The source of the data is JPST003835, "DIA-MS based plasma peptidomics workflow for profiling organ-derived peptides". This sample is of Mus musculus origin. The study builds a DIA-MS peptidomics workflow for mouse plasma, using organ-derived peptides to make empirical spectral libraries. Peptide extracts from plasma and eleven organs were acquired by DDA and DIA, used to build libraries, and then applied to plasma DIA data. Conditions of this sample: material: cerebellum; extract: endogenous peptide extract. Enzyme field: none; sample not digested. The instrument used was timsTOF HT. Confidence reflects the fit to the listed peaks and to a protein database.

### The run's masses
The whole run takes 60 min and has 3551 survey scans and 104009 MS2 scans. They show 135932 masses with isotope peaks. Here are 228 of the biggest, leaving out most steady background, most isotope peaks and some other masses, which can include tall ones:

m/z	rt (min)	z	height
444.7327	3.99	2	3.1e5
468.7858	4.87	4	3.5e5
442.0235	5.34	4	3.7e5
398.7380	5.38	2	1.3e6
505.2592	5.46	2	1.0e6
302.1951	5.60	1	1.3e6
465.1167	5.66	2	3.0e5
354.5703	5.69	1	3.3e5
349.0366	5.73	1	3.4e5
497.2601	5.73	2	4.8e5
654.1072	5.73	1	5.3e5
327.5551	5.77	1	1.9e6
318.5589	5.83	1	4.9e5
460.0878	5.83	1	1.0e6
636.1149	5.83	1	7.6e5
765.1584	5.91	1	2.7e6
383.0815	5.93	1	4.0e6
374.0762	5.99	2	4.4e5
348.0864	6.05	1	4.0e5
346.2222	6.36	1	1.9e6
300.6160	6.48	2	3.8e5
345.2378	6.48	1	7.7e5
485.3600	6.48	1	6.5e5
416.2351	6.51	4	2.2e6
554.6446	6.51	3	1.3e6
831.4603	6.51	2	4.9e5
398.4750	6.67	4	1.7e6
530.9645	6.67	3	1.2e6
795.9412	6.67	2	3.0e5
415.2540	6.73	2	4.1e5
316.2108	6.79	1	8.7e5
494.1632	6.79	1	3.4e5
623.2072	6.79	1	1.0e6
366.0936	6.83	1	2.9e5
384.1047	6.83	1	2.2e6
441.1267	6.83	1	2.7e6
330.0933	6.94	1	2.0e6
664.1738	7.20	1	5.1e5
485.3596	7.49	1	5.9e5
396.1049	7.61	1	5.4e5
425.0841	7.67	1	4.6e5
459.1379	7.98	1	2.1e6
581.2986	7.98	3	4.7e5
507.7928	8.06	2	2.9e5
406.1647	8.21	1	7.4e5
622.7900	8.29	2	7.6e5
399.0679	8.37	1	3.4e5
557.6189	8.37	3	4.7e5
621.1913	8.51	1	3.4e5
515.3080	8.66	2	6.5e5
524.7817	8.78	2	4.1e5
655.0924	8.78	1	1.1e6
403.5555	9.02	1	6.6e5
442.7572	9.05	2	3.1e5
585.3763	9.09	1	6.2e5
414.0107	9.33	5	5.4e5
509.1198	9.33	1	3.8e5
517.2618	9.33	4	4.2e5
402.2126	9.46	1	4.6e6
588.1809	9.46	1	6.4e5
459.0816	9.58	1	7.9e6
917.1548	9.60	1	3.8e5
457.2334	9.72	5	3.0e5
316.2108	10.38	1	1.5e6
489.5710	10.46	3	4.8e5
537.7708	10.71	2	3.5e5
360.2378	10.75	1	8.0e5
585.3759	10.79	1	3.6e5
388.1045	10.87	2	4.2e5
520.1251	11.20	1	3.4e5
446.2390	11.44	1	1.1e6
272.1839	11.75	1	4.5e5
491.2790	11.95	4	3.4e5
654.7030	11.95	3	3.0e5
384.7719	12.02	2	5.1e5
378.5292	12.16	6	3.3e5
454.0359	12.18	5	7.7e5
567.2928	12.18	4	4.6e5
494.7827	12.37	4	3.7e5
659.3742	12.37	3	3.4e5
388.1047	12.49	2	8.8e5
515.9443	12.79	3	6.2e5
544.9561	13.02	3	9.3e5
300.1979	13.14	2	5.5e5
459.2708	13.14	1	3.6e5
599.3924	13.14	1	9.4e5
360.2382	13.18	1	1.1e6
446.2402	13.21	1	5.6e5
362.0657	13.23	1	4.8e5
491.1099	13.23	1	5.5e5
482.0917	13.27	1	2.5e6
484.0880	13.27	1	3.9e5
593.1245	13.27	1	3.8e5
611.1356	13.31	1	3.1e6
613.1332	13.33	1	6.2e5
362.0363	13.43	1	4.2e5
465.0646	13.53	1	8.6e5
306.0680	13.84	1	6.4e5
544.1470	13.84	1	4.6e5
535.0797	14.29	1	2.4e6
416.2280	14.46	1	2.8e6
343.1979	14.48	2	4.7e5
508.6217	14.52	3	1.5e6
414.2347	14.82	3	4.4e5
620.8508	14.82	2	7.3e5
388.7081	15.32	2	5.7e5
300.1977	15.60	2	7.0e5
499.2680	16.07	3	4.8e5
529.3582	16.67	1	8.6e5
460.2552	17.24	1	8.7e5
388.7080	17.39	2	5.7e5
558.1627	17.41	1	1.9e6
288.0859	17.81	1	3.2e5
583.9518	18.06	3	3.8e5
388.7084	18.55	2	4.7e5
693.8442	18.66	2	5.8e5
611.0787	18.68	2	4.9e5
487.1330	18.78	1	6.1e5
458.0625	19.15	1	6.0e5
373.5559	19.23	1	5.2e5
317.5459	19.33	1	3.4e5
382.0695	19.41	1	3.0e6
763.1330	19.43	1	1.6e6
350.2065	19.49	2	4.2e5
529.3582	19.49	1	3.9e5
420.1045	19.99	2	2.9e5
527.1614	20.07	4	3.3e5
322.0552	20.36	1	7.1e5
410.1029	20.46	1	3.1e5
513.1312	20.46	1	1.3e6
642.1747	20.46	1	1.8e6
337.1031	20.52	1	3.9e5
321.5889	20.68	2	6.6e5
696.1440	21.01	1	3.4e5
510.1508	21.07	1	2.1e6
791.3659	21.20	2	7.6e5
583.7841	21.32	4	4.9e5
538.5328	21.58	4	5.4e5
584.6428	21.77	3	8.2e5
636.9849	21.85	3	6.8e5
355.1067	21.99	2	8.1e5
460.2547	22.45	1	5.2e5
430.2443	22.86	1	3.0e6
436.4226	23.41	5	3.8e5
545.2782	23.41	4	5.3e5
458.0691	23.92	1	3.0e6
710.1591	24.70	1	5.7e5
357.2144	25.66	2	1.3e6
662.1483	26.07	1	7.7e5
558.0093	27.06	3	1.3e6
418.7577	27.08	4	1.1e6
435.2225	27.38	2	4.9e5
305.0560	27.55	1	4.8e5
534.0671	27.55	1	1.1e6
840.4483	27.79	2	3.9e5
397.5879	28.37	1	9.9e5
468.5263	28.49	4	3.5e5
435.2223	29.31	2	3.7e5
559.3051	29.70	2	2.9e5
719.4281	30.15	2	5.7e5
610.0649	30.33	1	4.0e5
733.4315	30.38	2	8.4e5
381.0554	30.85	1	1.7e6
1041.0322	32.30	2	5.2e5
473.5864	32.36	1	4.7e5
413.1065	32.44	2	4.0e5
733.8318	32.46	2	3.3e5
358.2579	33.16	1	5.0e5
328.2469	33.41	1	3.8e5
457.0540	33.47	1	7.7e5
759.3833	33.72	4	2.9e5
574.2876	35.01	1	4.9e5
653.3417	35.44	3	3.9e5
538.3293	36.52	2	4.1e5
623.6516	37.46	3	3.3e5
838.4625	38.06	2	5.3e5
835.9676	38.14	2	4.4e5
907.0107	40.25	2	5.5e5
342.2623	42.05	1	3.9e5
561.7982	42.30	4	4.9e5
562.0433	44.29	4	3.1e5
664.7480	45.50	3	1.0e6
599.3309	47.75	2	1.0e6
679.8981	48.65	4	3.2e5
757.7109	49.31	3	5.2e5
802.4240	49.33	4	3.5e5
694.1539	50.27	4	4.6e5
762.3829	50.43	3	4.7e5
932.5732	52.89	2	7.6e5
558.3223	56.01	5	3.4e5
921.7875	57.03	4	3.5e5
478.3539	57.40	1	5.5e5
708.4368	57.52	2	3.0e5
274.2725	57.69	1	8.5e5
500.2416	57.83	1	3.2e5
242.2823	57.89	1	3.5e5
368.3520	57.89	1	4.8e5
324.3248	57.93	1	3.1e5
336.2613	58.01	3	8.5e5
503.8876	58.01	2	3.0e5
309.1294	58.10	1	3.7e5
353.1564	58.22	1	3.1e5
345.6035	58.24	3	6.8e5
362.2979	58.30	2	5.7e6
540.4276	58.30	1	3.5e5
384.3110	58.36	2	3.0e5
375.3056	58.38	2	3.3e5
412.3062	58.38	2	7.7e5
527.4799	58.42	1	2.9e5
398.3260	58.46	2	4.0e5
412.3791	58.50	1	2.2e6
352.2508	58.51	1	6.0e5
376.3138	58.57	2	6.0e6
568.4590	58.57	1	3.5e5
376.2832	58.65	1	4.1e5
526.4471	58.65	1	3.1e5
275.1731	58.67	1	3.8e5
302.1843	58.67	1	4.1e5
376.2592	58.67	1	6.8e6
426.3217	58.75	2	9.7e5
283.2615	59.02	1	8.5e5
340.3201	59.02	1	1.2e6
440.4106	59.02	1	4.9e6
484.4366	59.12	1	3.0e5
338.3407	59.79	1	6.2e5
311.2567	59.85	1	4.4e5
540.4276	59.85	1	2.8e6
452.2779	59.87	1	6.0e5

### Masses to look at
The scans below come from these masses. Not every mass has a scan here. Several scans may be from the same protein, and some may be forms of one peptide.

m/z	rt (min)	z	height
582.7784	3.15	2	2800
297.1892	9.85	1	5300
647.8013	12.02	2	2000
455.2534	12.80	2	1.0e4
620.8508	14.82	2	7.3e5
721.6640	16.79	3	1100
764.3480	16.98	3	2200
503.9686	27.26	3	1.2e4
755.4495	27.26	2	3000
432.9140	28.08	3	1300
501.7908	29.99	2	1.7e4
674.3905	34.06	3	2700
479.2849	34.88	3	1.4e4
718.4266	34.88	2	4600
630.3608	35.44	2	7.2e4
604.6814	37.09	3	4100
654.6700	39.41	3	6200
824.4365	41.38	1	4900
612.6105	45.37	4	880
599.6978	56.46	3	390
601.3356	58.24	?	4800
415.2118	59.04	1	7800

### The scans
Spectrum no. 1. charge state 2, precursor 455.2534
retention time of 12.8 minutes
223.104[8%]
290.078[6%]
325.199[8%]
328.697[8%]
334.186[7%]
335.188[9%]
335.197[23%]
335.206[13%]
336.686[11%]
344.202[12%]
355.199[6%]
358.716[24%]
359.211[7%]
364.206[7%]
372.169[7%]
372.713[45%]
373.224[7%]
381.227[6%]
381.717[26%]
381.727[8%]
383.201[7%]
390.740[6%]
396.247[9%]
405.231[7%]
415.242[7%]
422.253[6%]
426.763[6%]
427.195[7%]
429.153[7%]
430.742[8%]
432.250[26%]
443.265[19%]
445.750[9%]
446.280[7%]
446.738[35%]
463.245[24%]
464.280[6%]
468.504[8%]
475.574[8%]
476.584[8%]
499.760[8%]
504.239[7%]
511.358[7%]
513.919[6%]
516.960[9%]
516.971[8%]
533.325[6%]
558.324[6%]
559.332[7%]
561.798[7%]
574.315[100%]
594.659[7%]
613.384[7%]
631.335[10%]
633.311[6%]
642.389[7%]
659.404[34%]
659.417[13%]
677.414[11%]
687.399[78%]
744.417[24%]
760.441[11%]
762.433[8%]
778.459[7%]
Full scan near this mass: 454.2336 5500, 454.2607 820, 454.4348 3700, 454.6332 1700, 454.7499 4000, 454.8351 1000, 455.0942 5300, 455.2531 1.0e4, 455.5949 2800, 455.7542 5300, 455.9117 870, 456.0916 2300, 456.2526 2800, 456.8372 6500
Fragment annotation: y(2) = 223.10; y(4) = 464.28; y(6) = 677.41; y(7) = 778.46; b(5) = 574.32; b(6) = 687.40; b(6)++ = 344.20; b(7) = 744.42; b(7)++ = 372.71; y(7)-H2O = 760.44; b(3)-NH3 = 372.17; b(6)-H2O++ = 335.20; b(7)-NH3++ = 364.21; a(6) = 659.40; prec-NH3++ = 446.74
Putative peptide: MTRGKIGF
Confidence: 99%
Other candidates: none in contention
Protein: Tumor protein p63-regulated gene 1-like protein (Tprg1l, Q9DBS2)

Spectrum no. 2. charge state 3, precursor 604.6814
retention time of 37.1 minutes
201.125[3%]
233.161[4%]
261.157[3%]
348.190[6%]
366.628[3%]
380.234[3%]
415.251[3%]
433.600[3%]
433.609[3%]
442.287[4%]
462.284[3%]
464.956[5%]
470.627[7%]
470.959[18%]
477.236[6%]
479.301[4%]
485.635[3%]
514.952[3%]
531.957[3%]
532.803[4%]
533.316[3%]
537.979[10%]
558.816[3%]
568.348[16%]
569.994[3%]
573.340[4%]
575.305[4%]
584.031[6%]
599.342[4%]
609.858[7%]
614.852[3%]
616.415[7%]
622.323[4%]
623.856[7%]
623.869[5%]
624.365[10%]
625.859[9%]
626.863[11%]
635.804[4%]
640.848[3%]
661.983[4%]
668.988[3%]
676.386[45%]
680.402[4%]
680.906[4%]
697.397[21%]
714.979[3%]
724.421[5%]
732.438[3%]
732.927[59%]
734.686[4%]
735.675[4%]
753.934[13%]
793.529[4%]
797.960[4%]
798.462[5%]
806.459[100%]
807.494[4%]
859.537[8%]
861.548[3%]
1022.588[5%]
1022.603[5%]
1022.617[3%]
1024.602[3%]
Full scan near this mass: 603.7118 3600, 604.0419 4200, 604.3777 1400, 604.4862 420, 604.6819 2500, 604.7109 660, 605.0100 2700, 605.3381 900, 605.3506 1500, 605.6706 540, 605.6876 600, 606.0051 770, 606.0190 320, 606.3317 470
Fragment annotation: y(5) = 616.42; y(7) = 859.54; y(8) = 1022.60; y(9)++ = 568.35; y(10)++ = 625.86; y(11)++ = 676.39; y(12)++ = 732.93; y(13)++ = 806.46; y(13)+++ = 537.98; b(2) = 201.13; b(3) = 348.19; y(12)-NH3++ = 724.42; int(FLTD) = 477.24
Putative peptide: SLFLTDLYKDRKLLS
Confidence: 99%
Other candidates: none in contention
Protein: Septin-5 (Septin5, Q9Z2Q6)

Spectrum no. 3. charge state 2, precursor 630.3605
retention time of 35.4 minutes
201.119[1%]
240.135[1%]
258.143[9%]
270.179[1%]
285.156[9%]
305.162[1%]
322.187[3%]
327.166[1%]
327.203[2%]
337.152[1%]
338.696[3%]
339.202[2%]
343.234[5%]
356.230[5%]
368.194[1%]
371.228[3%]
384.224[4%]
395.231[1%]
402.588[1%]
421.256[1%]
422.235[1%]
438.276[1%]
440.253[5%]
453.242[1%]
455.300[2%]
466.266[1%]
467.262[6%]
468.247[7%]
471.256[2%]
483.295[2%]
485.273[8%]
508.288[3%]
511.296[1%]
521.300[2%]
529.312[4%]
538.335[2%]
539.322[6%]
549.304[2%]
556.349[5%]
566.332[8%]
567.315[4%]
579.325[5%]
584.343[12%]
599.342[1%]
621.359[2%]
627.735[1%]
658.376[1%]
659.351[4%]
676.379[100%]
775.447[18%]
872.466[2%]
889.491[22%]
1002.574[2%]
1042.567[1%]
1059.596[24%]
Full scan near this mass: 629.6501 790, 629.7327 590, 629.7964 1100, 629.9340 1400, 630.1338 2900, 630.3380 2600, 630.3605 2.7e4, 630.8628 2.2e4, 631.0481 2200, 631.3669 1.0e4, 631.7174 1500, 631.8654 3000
Fragment annotation: y(2) = 322.19; y(3) = 421.26; y(4) = 508.29; y(5) = 579.33; y(6) = 676.38; y(6)++ = 338.70; y(7) = 775.45; y(8) = 889.49; y(9) = 1002.57; y(10) = 1059.60; b(3) = 258.14; b(4) = 371.23; b(5) = 485.27; b(6) = 584.34; y(2)-NH3 = 305.16; y(6)-NH3 = 659.35; y(8)-NH3 = 872.47; y(10)-NH3 = 1042.57; y(10)-H2O++ = 521.30; b(3)-H2O = 240.14; b(5)-H2O = 467.26; b(5)-NH3 = 468.25; b(6)-H2O = 566.33; b(6)-NH3 = 567.32; a(4) = 343.23; a(6) = 556.35; prec-H2O++ = 621.36; int(VGL) = 270.18; int(GLN) = 285.16; int(LNV) = 327.20; int(VGLN) = 384.22; int(PASVR) = 511.30
Putative peptide: TVGLNVPASVRF
Confidence: 99%
Other candidates: none in contention
Protein: Cytochrome b-c1 complex subunit Rieske, mitochondrial (Uqcrfs1, Q9CR68)

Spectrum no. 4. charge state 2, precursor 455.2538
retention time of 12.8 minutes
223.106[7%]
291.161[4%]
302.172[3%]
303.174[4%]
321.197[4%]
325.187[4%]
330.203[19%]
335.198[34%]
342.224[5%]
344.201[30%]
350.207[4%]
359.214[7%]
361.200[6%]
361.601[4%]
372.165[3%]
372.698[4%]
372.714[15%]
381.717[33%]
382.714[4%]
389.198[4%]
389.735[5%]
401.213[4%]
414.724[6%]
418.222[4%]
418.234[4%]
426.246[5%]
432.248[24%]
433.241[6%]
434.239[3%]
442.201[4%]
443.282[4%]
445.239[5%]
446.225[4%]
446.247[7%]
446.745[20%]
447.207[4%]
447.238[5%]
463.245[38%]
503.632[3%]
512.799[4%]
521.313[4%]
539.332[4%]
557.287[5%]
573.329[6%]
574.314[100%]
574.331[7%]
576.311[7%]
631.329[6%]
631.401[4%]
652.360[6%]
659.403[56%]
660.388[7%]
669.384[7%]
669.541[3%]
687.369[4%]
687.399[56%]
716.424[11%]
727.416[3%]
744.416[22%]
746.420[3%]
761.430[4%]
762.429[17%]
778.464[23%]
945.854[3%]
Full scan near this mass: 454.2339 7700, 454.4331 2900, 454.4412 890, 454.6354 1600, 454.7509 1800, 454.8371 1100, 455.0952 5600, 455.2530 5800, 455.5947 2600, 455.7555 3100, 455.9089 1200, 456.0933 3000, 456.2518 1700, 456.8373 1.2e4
Same precursor as scan 1 and at about the same time. The peaks in common include scan 1's b(5), b(6), b(6)++, b(7), b(7)++, y(2) and y(7).
Fragment annotation: y(2) = 223.11; y(5) = 521.31; y(7) = 778.46; y(7)++ = 389.74; b(3) = 389.20; b(4) = 446.23; b(5) = 574.31; b(6) = 687.40; b(6)++ = 344.20; b(7) = 744.42; b(7)++ = 372.71; y(6)-NH3 = 660.39; y(7)-NH3 = 761.43; b(3)-NH3 = 372.17; b(5)-NH3 = 557.29; b(6)-H2O = 669.38; b(6)-H2O++ = 335.20; a(3) = 361.20; a(4) = 418.22; a(6) = 659.40; a(7) = 716.42; prec-H2O++ = 446.25; prec-NH3++ = 446.75; int(RGK) = 342.22
Putative peptide: MTRGKIGF
Confidence: 99%
Other candidates: none in contention
Protein: Tumor protein p63-regulated gene 1-like protein (Tprg1l, Q9DBS2)

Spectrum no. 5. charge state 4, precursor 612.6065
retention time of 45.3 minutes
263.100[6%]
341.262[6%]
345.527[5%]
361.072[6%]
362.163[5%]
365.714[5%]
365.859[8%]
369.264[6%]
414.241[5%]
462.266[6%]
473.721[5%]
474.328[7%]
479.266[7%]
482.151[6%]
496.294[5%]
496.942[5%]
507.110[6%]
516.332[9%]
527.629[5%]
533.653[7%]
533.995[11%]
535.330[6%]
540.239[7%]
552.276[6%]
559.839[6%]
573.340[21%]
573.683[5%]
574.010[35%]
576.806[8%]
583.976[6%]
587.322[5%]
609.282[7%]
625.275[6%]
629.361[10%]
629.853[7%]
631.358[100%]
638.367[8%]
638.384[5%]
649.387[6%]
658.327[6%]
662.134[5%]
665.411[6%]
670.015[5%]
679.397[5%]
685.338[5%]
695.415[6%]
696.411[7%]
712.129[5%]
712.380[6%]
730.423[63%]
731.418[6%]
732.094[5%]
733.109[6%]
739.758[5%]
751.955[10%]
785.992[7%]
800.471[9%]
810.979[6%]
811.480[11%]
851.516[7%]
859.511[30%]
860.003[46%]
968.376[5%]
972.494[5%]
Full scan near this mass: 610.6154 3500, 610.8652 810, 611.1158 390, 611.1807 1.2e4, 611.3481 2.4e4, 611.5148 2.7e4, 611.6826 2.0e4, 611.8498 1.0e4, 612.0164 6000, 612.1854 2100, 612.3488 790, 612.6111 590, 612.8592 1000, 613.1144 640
Fragment annotation: y(4) = 474.33; y(14)++ = 810.98; y(15)++ = 859.51; y(15)+++ = 573.34; b(3) = 369.26; b(4) = 516.33; b(5) = 631.36; b(6) = 730.42; b(6)++ = 365.71; b(7)++ = 414.24; b(8)-NH3++ = 462.27; a(3) = 341.26; y(14)++ isotope = 811.48
Putative peptide: RLVFDVPLLNEHAKMPLKLLT
Confidence: 90%
Other candidates: none in contention
Protein: Ryanodine receptor 2 (Ryr2, E9Q401)

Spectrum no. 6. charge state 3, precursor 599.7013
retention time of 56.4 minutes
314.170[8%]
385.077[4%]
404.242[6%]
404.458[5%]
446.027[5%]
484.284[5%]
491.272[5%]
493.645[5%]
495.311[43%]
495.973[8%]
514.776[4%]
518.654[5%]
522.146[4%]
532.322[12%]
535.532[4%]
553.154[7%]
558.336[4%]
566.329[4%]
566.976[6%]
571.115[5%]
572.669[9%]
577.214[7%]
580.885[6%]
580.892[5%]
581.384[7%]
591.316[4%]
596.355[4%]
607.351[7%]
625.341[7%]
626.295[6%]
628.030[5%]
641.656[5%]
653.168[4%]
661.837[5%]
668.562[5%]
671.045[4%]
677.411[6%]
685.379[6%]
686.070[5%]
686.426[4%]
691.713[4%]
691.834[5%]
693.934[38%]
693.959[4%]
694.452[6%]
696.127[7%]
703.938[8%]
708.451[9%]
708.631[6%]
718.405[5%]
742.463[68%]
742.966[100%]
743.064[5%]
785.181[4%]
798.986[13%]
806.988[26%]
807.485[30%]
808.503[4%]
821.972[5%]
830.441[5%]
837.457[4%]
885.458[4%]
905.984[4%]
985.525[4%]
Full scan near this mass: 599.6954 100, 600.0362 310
Fragment annotation: no ion series assigned
Putative peptide: unidentified

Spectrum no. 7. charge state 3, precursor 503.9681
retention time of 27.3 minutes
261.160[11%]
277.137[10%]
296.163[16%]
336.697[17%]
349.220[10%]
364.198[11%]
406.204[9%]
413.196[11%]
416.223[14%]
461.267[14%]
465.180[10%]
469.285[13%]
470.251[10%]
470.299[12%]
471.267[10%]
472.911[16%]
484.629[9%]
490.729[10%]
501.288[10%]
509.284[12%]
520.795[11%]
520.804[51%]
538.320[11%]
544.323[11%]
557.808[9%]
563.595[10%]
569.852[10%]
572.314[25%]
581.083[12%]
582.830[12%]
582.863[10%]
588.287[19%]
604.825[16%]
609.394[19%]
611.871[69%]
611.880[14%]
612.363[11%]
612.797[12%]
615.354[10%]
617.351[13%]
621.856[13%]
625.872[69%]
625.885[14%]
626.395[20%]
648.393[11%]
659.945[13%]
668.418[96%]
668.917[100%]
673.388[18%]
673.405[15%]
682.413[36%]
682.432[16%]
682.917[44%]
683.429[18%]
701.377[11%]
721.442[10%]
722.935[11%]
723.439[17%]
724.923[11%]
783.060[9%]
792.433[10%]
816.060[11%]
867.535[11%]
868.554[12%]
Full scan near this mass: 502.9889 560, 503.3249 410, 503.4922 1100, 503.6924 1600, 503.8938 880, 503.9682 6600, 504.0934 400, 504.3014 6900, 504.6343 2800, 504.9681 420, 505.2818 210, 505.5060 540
Fragment annotation: y(4) = 470.30; y(5) = 626.40; y(8) = 867.54; y(12)++ = 625.89; b(4) = 416.22; b(6) = 572.31; b(11)++ = 520.80; b(13)++ = 625.87; b(14)++ = 682.41; b(13)-NH3++ = 617.35; b(14)-H2O++ = 673.41; b(14)++ isotope = 682.92
Putative peptide: ATSRGVAGALRPLLQ
Confidence: 99%
Other candidates: none in contention
Protein: Cytochrome b-c1 complex subunit Rieske, mitochondrial (Uqcrfs1, Q9CR68)

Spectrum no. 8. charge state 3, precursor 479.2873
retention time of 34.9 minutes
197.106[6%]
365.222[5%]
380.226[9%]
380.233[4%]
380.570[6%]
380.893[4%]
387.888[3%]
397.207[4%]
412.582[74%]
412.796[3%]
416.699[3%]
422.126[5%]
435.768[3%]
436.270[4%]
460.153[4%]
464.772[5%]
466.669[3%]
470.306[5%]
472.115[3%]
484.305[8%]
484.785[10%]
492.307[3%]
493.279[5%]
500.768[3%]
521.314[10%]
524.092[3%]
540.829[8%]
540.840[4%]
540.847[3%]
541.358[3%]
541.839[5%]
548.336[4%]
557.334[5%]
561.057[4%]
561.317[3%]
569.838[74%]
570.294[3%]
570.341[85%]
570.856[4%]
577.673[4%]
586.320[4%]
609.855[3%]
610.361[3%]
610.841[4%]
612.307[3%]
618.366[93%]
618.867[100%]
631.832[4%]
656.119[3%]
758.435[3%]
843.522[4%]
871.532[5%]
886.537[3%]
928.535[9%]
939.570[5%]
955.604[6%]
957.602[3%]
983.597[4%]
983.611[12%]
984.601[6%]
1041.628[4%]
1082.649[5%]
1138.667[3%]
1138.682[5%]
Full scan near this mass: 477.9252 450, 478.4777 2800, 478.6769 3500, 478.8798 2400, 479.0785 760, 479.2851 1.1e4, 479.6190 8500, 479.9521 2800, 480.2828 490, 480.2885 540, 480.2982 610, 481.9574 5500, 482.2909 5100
Fragment annotation: y(7) = 928.54; y(7)++ = 464.77; y(8) = 1041.63; y(8)++ = 521.31; y(9) = 1138.67; y(9)++ = 569.84; y(9)+++ = 380.23; y(10)++ = 618.37; y(10)+++ = 412.58; y(4)-NH3 = 493.28; y(10)-NH3++ = 609.86; y(9)++ isotope = 570.34; y(10)-NH3++ isotope = 610.36; y(10)++ isotope = 618.87
Putative peptide: SLPPLYRVQLLH
Confidence: 90%
Other candidates: none in contention
Protein: DmX-like protein 2 (Dmxl2, Q8BPN8)

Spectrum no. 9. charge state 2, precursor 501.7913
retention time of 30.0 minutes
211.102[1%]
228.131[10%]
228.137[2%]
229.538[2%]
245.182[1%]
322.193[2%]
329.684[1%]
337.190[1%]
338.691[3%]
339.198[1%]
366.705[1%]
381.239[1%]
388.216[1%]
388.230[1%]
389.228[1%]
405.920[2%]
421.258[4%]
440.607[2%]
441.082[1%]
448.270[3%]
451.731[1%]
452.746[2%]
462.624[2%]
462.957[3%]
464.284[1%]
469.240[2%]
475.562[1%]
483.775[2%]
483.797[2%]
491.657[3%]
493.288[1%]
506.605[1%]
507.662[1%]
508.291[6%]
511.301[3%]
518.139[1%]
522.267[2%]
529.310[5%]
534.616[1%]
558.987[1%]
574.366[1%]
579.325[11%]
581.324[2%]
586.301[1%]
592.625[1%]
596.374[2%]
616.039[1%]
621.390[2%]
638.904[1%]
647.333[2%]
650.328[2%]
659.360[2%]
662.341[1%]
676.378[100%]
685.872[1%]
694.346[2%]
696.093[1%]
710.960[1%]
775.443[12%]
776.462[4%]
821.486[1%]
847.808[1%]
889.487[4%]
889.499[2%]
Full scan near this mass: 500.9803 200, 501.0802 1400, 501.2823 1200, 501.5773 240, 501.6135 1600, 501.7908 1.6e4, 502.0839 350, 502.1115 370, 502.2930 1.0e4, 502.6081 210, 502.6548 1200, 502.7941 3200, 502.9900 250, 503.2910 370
Against scan 3, the neutral mass is about 257.14 Da lighter. The peaks in common include that scan's y(2), y(3), y(4), y(5), y(6), y(6)++, y(7) and y(8). Moved by the same mass: scan 3's b(5) to 228.13 (b(2) here).
Fragment annotation: y(2) = 322.19; y(3) = 421.26; y(4) = 508.29; y(5) = 579.33; y(6) = 676.38; y(6)++ = 338.69; y(7) = 775.44; y(7)++ = 388.23; y(8) = 889.49; b(2) = 228.13; y(6)-NH3 = 659.36; y(6)-H2O++ = 329.68; int(PASVR) = 511.30
Putative peptide: LNVPASVRF
Confidence: 99%
Other candidates: none in contention
Protein: Cytochrome b-c1 complex subunit Rieske, mitochondrial (Uqcrfs1, Q9CR68)

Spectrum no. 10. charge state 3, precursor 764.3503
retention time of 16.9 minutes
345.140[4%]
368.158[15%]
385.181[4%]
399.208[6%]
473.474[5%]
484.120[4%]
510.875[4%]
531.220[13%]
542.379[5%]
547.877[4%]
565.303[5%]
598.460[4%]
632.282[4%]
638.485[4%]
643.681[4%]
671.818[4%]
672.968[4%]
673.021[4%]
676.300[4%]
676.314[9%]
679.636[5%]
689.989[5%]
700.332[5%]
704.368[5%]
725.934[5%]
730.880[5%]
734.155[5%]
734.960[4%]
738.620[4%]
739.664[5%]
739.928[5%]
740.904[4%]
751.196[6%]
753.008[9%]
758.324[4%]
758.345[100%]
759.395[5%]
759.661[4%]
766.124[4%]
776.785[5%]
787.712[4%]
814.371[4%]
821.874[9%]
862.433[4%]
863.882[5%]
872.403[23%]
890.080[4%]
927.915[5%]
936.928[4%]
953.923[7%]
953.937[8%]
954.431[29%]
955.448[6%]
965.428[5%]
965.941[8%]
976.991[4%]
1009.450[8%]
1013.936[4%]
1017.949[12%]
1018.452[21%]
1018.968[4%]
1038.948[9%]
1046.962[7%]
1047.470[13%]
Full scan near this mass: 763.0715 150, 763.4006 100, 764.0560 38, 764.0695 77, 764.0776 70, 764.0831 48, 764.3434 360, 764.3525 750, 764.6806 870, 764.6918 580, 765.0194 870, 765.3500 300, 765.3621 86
Fragment annotation: y(2) = 345.14; y(11)++ = 676.31; y(13)++ = 821.87; y(14)++ = 872.40; y(15)++ = 953.92; y(16)++ = 1017.95; b(3) = 385.18; y(14)-NH3++ = 863.88; y(16)-NH3++ = 1009.45; b(3)-NH3 = 368.16; b(4)-NH3 = 531.22; b(15)-NH3++ = 936.93; b(16)-NH3++ = 965.43; b(17)-NH3++ = 1046.96; prec-H2O+++ = 758.35; int(NQR) = 399.21; y(16)++ isotope = 1018.45; b(17)-NH3++ isotope = 1047.47
Putative peptide: QQQYTQYGHNQRPPYGYY
Confidence: 90%
Other candidates: none in contention
Protein: RNA guanine-N7 methyltransferase activating subunit (Ramac, Q9CQY2)

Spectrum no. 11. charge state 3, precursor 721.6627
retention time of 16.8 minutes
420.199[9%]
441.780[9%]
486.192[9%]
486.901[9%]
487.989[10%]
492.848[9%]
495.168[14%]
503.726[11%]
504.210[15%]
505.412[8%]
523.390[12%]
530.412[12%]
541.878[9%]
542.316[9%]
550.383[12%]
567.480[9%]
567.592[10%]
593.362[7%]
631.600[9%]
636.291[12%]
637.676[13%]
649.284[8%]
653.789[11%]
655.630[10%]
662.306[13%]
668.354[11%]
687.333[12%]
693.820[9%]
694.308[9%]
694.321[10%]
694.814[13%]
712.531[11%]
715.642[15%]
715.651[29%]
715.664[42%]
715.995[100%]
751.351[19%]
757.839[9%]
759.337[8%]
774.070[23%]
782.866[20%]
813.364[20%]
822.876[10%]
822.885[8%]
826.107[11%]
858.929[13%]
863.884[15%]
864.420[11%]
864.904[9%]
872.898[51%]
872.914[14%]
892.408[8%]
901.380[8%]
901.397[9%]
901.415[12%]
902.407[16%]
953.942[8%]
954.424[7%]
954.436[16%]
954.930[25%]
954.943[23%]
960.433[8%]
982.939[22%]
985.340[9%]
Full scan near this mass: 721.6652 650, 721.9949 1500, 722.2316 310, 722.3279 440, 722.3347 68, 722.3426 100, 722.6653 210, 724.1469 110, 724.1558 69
Fragment annotation: y(6) = 759.34; y(12)++ = 757.84; y(15)++ = 953.94; y(15)+++ = 636.29; b(5) = 649.28; b(8)++ = 503.73; b(12)++ = 751.35; y(13)-NH3++ = 813.36; y(14)-NH3++ = 863.88; b(4)-NH3 = 504.21; b(11)-H2O++ = 693.82; b(11)-NH3++ = 694.31; b(14)-NH3++ = 872.90; b(15)-NH3++ = 901.40; b(16)-NH3++ = 982.94; prec-H2O+++ = 715.65; prec-NH3+++ = 716.00; b(11)-H2O++ isotope = 694.32; b(11)-NH3++ isotope = 694.81; y(15)++ isotope = 954.44; y(15)++ 2nd isotope = 954.93; y(15)++ 2nd isotope = 954.94
Putative peptide: QQYTQYGHNQRPPYGYY
Confidence: 30%
Other candidates: other 70%
Protein: RNA guanine-N7 methyltransferase activating subunit (Ramac, Q9CQY2), if the peptide is right

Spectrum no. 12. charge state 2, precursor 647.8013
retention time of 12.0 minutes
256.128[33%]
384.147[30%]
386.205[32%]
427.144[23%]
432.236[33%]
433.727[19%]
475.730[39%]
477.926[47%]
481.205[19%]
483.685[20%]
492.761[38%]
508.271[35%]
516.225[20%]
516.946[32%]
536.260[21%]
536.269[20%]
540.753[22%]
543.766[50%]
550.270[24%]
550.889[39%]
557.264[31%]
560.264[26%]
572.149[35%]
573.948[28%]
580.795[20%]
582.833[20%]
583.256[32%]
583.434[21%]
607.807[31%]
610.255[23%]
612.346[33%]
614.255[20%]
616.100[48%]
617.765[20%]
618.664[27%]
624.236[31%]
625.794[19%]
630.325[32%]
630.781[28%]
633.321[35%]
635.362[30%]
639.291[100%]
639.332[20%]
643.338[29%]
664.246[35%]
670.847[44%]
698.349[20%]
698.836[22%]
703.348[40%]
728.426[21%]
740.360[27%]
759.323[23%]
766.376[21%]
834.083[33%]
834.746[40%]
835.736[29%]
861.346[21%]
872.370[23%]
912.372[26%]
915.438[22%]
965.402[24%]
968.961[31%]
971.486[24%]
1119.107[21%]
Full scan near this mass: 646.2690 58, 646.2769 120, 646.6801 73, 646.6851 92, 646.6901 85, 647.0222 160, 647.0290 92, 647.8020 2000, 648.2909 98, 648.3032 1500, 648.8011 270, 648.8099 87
Fragment annotation: y(6) = 759.32; y(7) = 915.44; b(4) = 536.27; b(5) = 633.32; b(8)++ = 475.73; b(9)++ = 557.26; a(4) = 508.27; prec-NH3++ = 639.29
Putative peptide: HNQRPPYGYY
Confidence: 90%
Other candidates: none in contention
Protein: RNA guanine-N7 methyltransferase activating subunit (Ramac, Q9CQY2)

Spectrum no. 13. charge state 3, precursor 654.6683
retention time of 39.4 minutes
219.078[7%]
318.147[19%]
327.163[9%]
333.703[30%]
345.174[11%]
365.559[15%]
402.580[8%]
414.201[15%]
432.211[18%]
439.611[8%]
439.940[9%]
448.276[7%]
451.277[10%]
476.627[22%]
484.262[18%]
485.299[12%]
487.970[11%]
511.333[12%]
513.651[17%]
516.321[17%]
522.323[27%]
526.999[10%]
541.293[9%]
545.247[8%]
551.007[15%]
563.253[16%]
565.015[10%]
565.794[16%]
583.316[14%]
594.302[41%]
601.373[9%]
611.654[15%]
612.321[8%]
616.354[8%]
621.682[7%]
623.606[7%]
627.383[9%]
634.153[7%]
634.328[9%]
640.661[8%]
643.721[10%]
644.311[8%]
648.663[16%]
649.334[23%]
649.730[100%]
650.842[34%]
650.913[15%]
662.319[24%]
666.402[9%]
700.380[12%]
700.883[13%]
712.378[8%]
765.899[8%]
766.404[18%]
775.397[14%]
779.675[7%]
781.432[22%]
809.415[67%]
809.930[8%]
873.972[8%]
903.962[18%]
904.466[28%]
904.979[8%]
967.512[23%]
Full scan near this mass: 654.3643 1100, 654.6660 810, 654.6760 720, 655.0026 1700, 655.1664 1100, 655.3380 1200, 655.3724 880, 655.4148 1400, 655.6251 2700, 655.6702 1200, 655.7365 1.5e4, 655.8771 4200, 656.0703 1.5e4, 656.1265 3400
Fragment annotation: y(6) = 666.40; y(6)++ = 333.70; y(7) = 781.43; y(8) = 967.51; y(8)++ = 484.26; y(9)++ = 565.79; y(10)++ = 594.30; y(11)++ = 650.84; y(12)++ = 700.38; y(13)++ = 765.90; y(14)++ = 809.42; y(16)+++ = 611.65; b(3) = 345.17; b(4) = 432.21; b(5) = 563.25; b(6) = 662.32; b(7) = 775.40; b(16)++ = 903.96; b(3)-H2O = 327.16; b(4)-H2O = 414.20; b(5)-H2O = 545.25; b(6)-H2O = 644.31; a(6) = 634.33; prec-H2O+++ = 648.66; int(SM) = 219.08; int(SMV) = 318.15; y(12)++ isotope = 700.88; b(16)++ isotope = 904.47
Putative peptide: (+42.01)-SSKSMVLGYWDIRGLAH
Confidence: 99%
Other candidates: none in contention
Protein: Glutathione S-transferase Mu 5 (Gstm5, P48774)

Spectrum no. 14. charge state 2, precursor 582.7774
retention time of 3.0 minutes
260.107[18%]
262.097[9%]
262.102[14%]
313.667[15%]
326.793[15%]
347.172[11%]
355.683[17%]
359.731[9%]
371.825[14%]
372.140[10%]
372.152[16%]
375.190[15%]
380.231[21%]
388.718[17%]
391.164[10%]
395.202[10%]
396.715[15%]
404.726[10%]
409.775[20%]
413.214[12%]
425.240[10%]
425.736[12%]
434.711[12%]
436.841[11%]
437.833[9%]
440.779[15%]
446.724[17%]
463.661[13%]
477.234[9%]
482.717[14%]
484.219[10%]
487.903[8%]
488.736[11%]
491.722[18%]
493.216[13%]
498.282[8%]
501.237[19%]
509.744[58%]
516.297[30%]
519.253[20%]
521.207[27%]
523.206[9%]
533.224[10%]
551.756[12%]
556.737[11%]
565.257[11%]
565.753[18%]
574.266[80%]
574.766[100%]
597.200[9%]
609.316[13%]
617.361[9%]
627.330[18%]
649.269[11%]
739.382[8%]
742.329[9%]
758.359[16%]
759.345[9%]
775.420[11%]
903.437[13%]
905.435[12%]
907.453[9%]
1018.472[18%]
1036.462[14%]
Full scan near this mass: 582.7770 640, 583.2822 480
Fragment annotation: y(2) = 262.10; y(4) = 521.21; y(5) = 649.27; y(8) = 1036.46; b(4) = 516.30; b(7) = 903.44; b(8) = 1018.47; b(8)++ = 509.74; y(3)-H2O = 372.15; b(4)-H2O = 498.28; b(5)-NH3 = 627.33; b(6)-NH3 = 758.36; b(8)-NH3++ = 501.24; prec-NH3++ = 574.27; prec-NH3++ isotope = 574.77
Putative peptide: KMKQQMQDQ
Confidence: 95%
Other candidates: none in contention
Protein: Septin-5 (Septin5, Q9Z2Q6)

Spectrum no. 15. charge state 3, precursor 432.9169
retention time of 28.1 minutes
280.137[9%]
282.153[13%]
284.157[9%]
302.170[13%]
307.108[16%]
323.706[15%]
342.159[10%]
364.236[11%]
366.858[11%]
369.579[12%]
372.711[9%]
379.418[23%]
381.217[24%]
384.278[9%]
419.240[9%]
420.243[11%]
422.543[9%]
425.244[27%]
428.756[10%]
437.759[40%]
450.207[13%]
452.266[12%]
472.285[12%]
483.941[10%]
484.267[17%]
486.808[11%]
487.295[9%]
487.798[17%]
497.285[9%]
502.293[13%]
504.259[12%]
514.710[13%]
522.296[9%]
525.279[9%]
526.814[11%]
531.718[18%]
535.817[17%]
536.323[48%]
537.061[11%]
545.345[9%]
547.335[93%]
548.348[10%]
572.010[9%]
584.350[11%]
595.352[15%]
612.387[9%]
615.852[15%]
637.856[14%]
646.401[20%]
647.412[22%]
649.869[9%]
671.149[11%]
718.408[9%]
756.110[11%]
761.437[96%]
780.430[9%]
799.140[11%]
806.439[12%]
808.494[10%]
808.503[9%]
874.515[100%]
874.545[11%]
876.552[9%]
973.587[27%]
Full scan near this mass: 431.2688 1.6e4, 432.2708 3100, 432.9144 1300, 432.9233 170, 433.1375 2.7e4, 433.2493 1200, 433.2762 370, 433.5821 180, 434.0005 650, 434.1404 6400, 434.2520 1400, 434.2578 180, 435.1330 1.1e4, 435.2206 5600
Fragment annotation: y(3) = 419.24; y(4) = 547.34; y(5) = 646.40; y(5)++ = 323.71; y(6) = 761.44; y(6)++ = 381.22; y(7) = 874.52; y(7)++ = 437.76; y(8) = 973.59; y(8)++ = 487.30; y(9)++ = 535.82; y(10)++ = 584.35; y(6)-NH3++ = 372.71; y(7)-H2O++ = 428.76; y(9)-H2O++ = 526.81; int(PPVLD) = 522.30
Putative peptide: EPPVLDVKRPF
Confidence: 99%
Other candidates: none in contention
Protein: Cytochrome b-c1 complex subunit Rieske, mitochondrial (Uqcrfs1, Q9CR68)

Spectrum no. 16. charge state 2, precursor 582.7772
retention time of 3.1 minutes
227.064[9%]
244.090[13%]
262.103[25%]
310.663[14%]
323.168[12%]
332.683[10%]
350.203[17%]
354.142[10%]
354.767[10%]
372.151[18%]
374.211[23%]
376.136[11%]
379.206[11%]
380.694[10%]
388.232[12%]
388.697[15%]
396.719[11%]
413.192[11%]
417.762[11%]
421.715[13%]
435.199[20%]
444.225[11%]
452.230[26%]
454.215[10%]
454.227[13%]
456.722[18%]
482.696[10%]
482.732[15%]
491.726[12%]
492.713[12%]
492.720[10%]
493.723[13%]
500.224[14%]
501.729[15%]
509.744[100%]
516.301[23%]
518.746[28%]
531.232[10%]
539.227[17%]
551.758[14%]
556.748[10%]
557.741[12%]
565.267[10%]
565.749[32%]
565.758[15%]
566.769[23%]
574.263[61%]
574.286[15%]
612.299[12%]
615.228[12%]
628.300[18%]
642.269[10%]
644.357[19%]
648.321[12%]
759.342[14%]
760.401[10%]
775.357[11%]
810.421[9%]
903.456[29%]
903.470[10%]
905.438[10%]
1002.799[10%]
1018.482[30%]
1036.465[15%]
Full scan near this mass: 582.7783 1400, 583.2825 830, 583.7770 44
The same precursor as scan 14 and at about the same time. Recurring here: scan 14's b(4), b(7), b(8), b(8)++, y(2) and y(8).
Fragment annotation: y(2) = 262.10; y(8) = 1036.47; b(3) = 388.23; b(4) = 516.30; b(5) = 644.36; b(7) = 903.46; b(7)++ = 452.23; b(8) = 1018.48; b(8)++ = 509.74; y(2)-H2O = 244.09; y(3)-H2O = 372.15; prec-NH3++ = 574.26
Putative peptide: KMKQQMQDQ
Confidence: 98%
Other candidates: none in contention
Protein: Septin-5 (Septin5, Q9Z2Q6)

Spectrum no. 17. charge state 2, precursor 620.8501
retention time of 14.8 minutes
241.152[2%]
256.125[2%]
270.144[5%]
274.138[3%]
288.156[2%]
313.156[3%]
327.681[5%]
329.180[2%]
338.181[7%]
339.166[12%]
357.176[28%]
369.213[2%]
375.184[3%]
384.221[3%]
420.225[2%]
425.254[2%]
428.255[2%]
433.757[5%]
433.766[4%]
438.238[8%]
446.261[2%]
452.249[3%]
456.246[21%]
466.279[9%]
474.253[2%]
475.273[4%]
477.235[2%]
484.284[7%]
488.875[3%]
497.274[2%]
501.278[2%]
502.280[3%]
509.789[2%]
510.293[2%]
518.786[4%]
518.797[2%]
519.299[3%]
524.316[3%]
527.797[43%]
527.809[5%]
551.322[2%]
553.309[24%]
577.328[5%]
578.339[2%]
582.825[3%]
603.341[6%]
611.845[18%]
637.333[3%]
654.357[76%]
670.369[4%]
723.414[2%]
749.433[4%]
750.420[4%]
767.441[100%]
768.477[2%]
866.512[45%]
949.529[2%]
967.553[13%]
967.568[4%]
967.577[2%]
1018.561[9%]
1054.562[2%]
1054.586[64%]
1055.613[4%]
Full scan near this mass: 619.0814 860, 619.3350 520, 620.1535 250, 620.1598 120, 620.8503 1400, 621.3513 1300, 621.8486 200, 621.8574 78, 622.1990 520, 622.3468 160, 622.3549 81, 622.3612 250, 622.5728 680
Fragment annotation: no ion series assigned
Putative peptide: no peptide assigned

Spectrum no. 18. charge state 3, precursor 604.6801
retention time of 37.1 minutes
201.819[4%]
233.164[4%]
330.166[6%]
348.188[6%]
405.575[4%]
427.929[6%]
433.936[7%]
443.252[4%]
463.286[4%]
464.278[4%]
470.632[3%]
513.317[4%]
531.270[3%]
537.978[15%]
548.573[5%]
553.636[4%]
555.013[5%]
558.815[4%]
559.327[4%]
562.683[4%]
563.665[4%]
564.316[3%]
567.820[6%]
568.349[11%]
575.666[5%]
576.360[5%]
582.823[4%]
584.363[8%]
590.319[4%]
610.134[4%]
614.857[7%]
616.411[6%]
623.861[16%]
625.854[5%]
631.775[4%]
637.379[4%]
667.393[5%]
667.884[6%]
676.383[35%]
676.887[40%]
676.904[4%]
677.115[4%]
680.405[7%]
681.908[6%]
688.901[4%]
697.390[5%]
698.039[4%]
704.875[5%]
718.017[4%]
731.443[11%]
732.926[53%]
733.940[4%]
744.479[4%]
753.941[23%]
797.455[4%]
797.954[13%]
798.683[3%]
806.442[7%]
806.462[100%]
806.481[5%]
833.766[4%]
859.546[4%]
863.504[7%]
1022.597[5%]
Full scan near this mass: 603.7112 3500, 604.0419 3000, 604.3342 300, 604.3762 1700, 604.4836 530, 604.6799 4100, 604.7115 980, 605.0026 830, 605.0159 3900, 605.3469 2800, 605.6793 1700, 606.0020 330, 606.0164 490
The same precursor as scan 2 and at about the same time. Recurring here: that scan's y(7), y(8), y(9)++, y(10)++, y(11)++, y(12)++, y(13)++ and y(13)+++.
Fragment annotation: y(5) = 616.41; y(6) = 731.44; y(7) = 859.55; y(8) = 1022.60; y(9)++ = 568.35; y(10)++ = 625.85; y(11)++ = 676.38; y(12)++ = 732.93; y(13)++ = 806.46; y(13)+++ = 537.98; b(3) = 348.19; b(13)++ = 797.46; y(13)-NH3++ = 797.95; int(LTD) = 330.17; int(LTDL) = 443.25; int(DRKL) = 513.32; y(11)++ isotope = 676.89
Putative peptide: SLFLTDLYKDRKLLS
Confidence: 99%
Other candidates: none in contention
Protein: Septin-5 (Septin5, Q9Z2Q6)

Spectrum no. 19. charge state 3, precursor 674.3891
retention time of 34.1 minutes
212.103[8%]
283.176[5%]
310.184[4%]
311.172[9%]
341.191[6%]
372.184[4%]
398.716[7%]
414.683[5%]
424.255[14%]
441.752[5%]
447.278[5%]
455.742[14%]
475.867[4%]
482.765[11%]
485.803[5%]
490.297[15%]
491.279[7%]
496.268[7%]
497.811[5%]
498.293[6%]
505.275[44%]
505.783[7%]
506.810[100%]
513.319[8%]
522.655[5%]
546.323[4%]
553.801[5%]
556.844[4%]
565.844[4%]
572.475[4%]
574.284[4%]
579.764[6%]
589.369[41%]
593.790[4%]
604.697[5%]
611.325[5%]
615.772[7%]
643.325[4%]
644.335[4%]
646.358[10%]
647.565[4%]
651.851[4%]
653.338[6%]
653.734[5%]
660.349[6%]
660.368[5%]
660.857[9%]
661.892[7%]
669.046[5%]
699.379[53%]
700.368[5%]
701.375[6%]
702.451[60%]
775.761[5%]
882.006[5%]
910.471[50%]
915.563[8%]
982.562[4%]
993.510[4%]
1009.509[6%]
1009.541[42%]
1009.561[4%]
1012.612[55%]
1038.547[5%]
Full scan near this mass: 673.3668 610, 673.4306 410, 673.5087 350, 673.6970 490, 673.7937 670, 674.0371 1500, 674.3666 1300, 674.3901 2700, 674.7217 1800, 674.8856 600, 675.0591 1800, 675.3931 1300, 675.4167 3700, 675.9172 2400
Fragment annotation: y(4) = 490.30; y(5) = 589.37; y(6) = 702.45; y(8) = 915.56; y(9) = 1012.61; y(9)++ = 506.81; y(12)++ = 661.89; b(5) = 513.32; b(7) = 699.38; b(8)++ = 398.72; b(9) = 910.47; b(9)++ = 455.74; b(10) = 1009.54; b(10)++ = 505.28; b(11)++ = 553.80; b(13)++ = 660.35; y(9)-H2O++ = 497.81; y(9)-NH3++ = 498.29; b(3)-NH3 = 310.18; b(7)-H2O++ = 341.19; b(10)-H2O++ = 496.27; b(13)-NH3++ = 651.85; int(PN) = 212.10; int(PNV) = 311.17; int(PNVI) = 424.26
Putative peptide: RVAVSADPNVPNVIVTRLT
Confidence: 99%
Other candidates: none in contention
Protein: Rho GDP-dissociation inhibitor 1 (Arhgdia, Q99PT1)

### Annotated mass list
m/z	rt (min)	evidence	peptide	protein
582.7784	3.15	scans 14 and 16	KMKQQMQDQ	Septin5
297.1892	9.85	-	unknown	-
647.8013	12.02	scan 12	HNQRPPYGYY	Ramac
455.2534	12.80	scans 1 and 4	MTRGKIGF	Tprg1l
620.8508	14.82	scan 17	unknown	-
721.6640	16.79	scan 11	QQYTQYGHNQRPPYGYY (only a guess)	Ramac, if the peptide is right
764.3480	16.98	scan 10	QQQYTQYGHNQRPPYGYY	Ramac
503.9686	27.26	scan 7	ATSRGVAGALRPLLQ	Uqcrfs1
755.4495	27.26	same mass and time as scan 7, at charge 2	ATSRGVAGALRPLLQ	Uqcrfs1
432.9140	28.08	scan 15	EPPVLDVKRPF	Uqcrfs1
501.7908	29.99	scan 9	LNVPASVRF	Uqcrfs1
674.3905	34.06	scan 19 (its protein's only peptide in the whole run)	RVAVSADPNVPNVIVTRLT	Arhgdia (rests on one peptide)
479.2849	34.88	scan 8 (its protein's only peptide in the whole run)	SLPPLYRVQLLH	Dmxl2 (rests on one peptide)
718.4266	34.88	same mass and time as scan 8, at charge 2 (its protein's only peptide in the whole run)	SLPPLYRVQLLH	Dmxl2 (rests on one peptide)
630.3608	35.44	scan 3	TVGLNVPASVRF	Uqcrfs1
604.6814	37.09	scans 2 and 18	SLFLTDLYKDRKLLS	Septin5
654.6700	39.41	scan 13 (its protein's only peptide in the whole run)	(+42.01)-SSKSMVLGYWDIRGLAH	Gstm5 (rests on one peptide)
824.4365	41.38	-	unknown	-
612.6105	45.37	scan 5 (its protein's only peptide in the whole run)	RLVFDVPLLNEHAKMPLKLLT	Ryr2 (rests on one peptide)
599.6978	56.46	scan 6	unknown	-
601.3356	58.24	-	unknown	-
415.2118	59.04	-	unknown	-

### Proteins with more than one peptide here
- Scans 2, 14, 16 and 18: 2 peptides of Septin-5 (Septin5, Q9Z2Q6). These scans cover residues 63-77 and 361-369 of its 369 residues.
- Scans 3, 7, 9 and 15: 4 peptides of Cytochrome b-c1 complex subunit Rieske, mitochondrial (Uqcrfs1, Q9CR68). These scans cover residues 17-31, 39-49 and 67-78 of its 274 residues.
- Scans 10 and 12: 2 peptides of RNA guanine-N7 methyltransferase activating subunit (Ramac, Q9CQY2). These scans cover residues 102-119 of its 119 residues. Scan 11 may belong here too.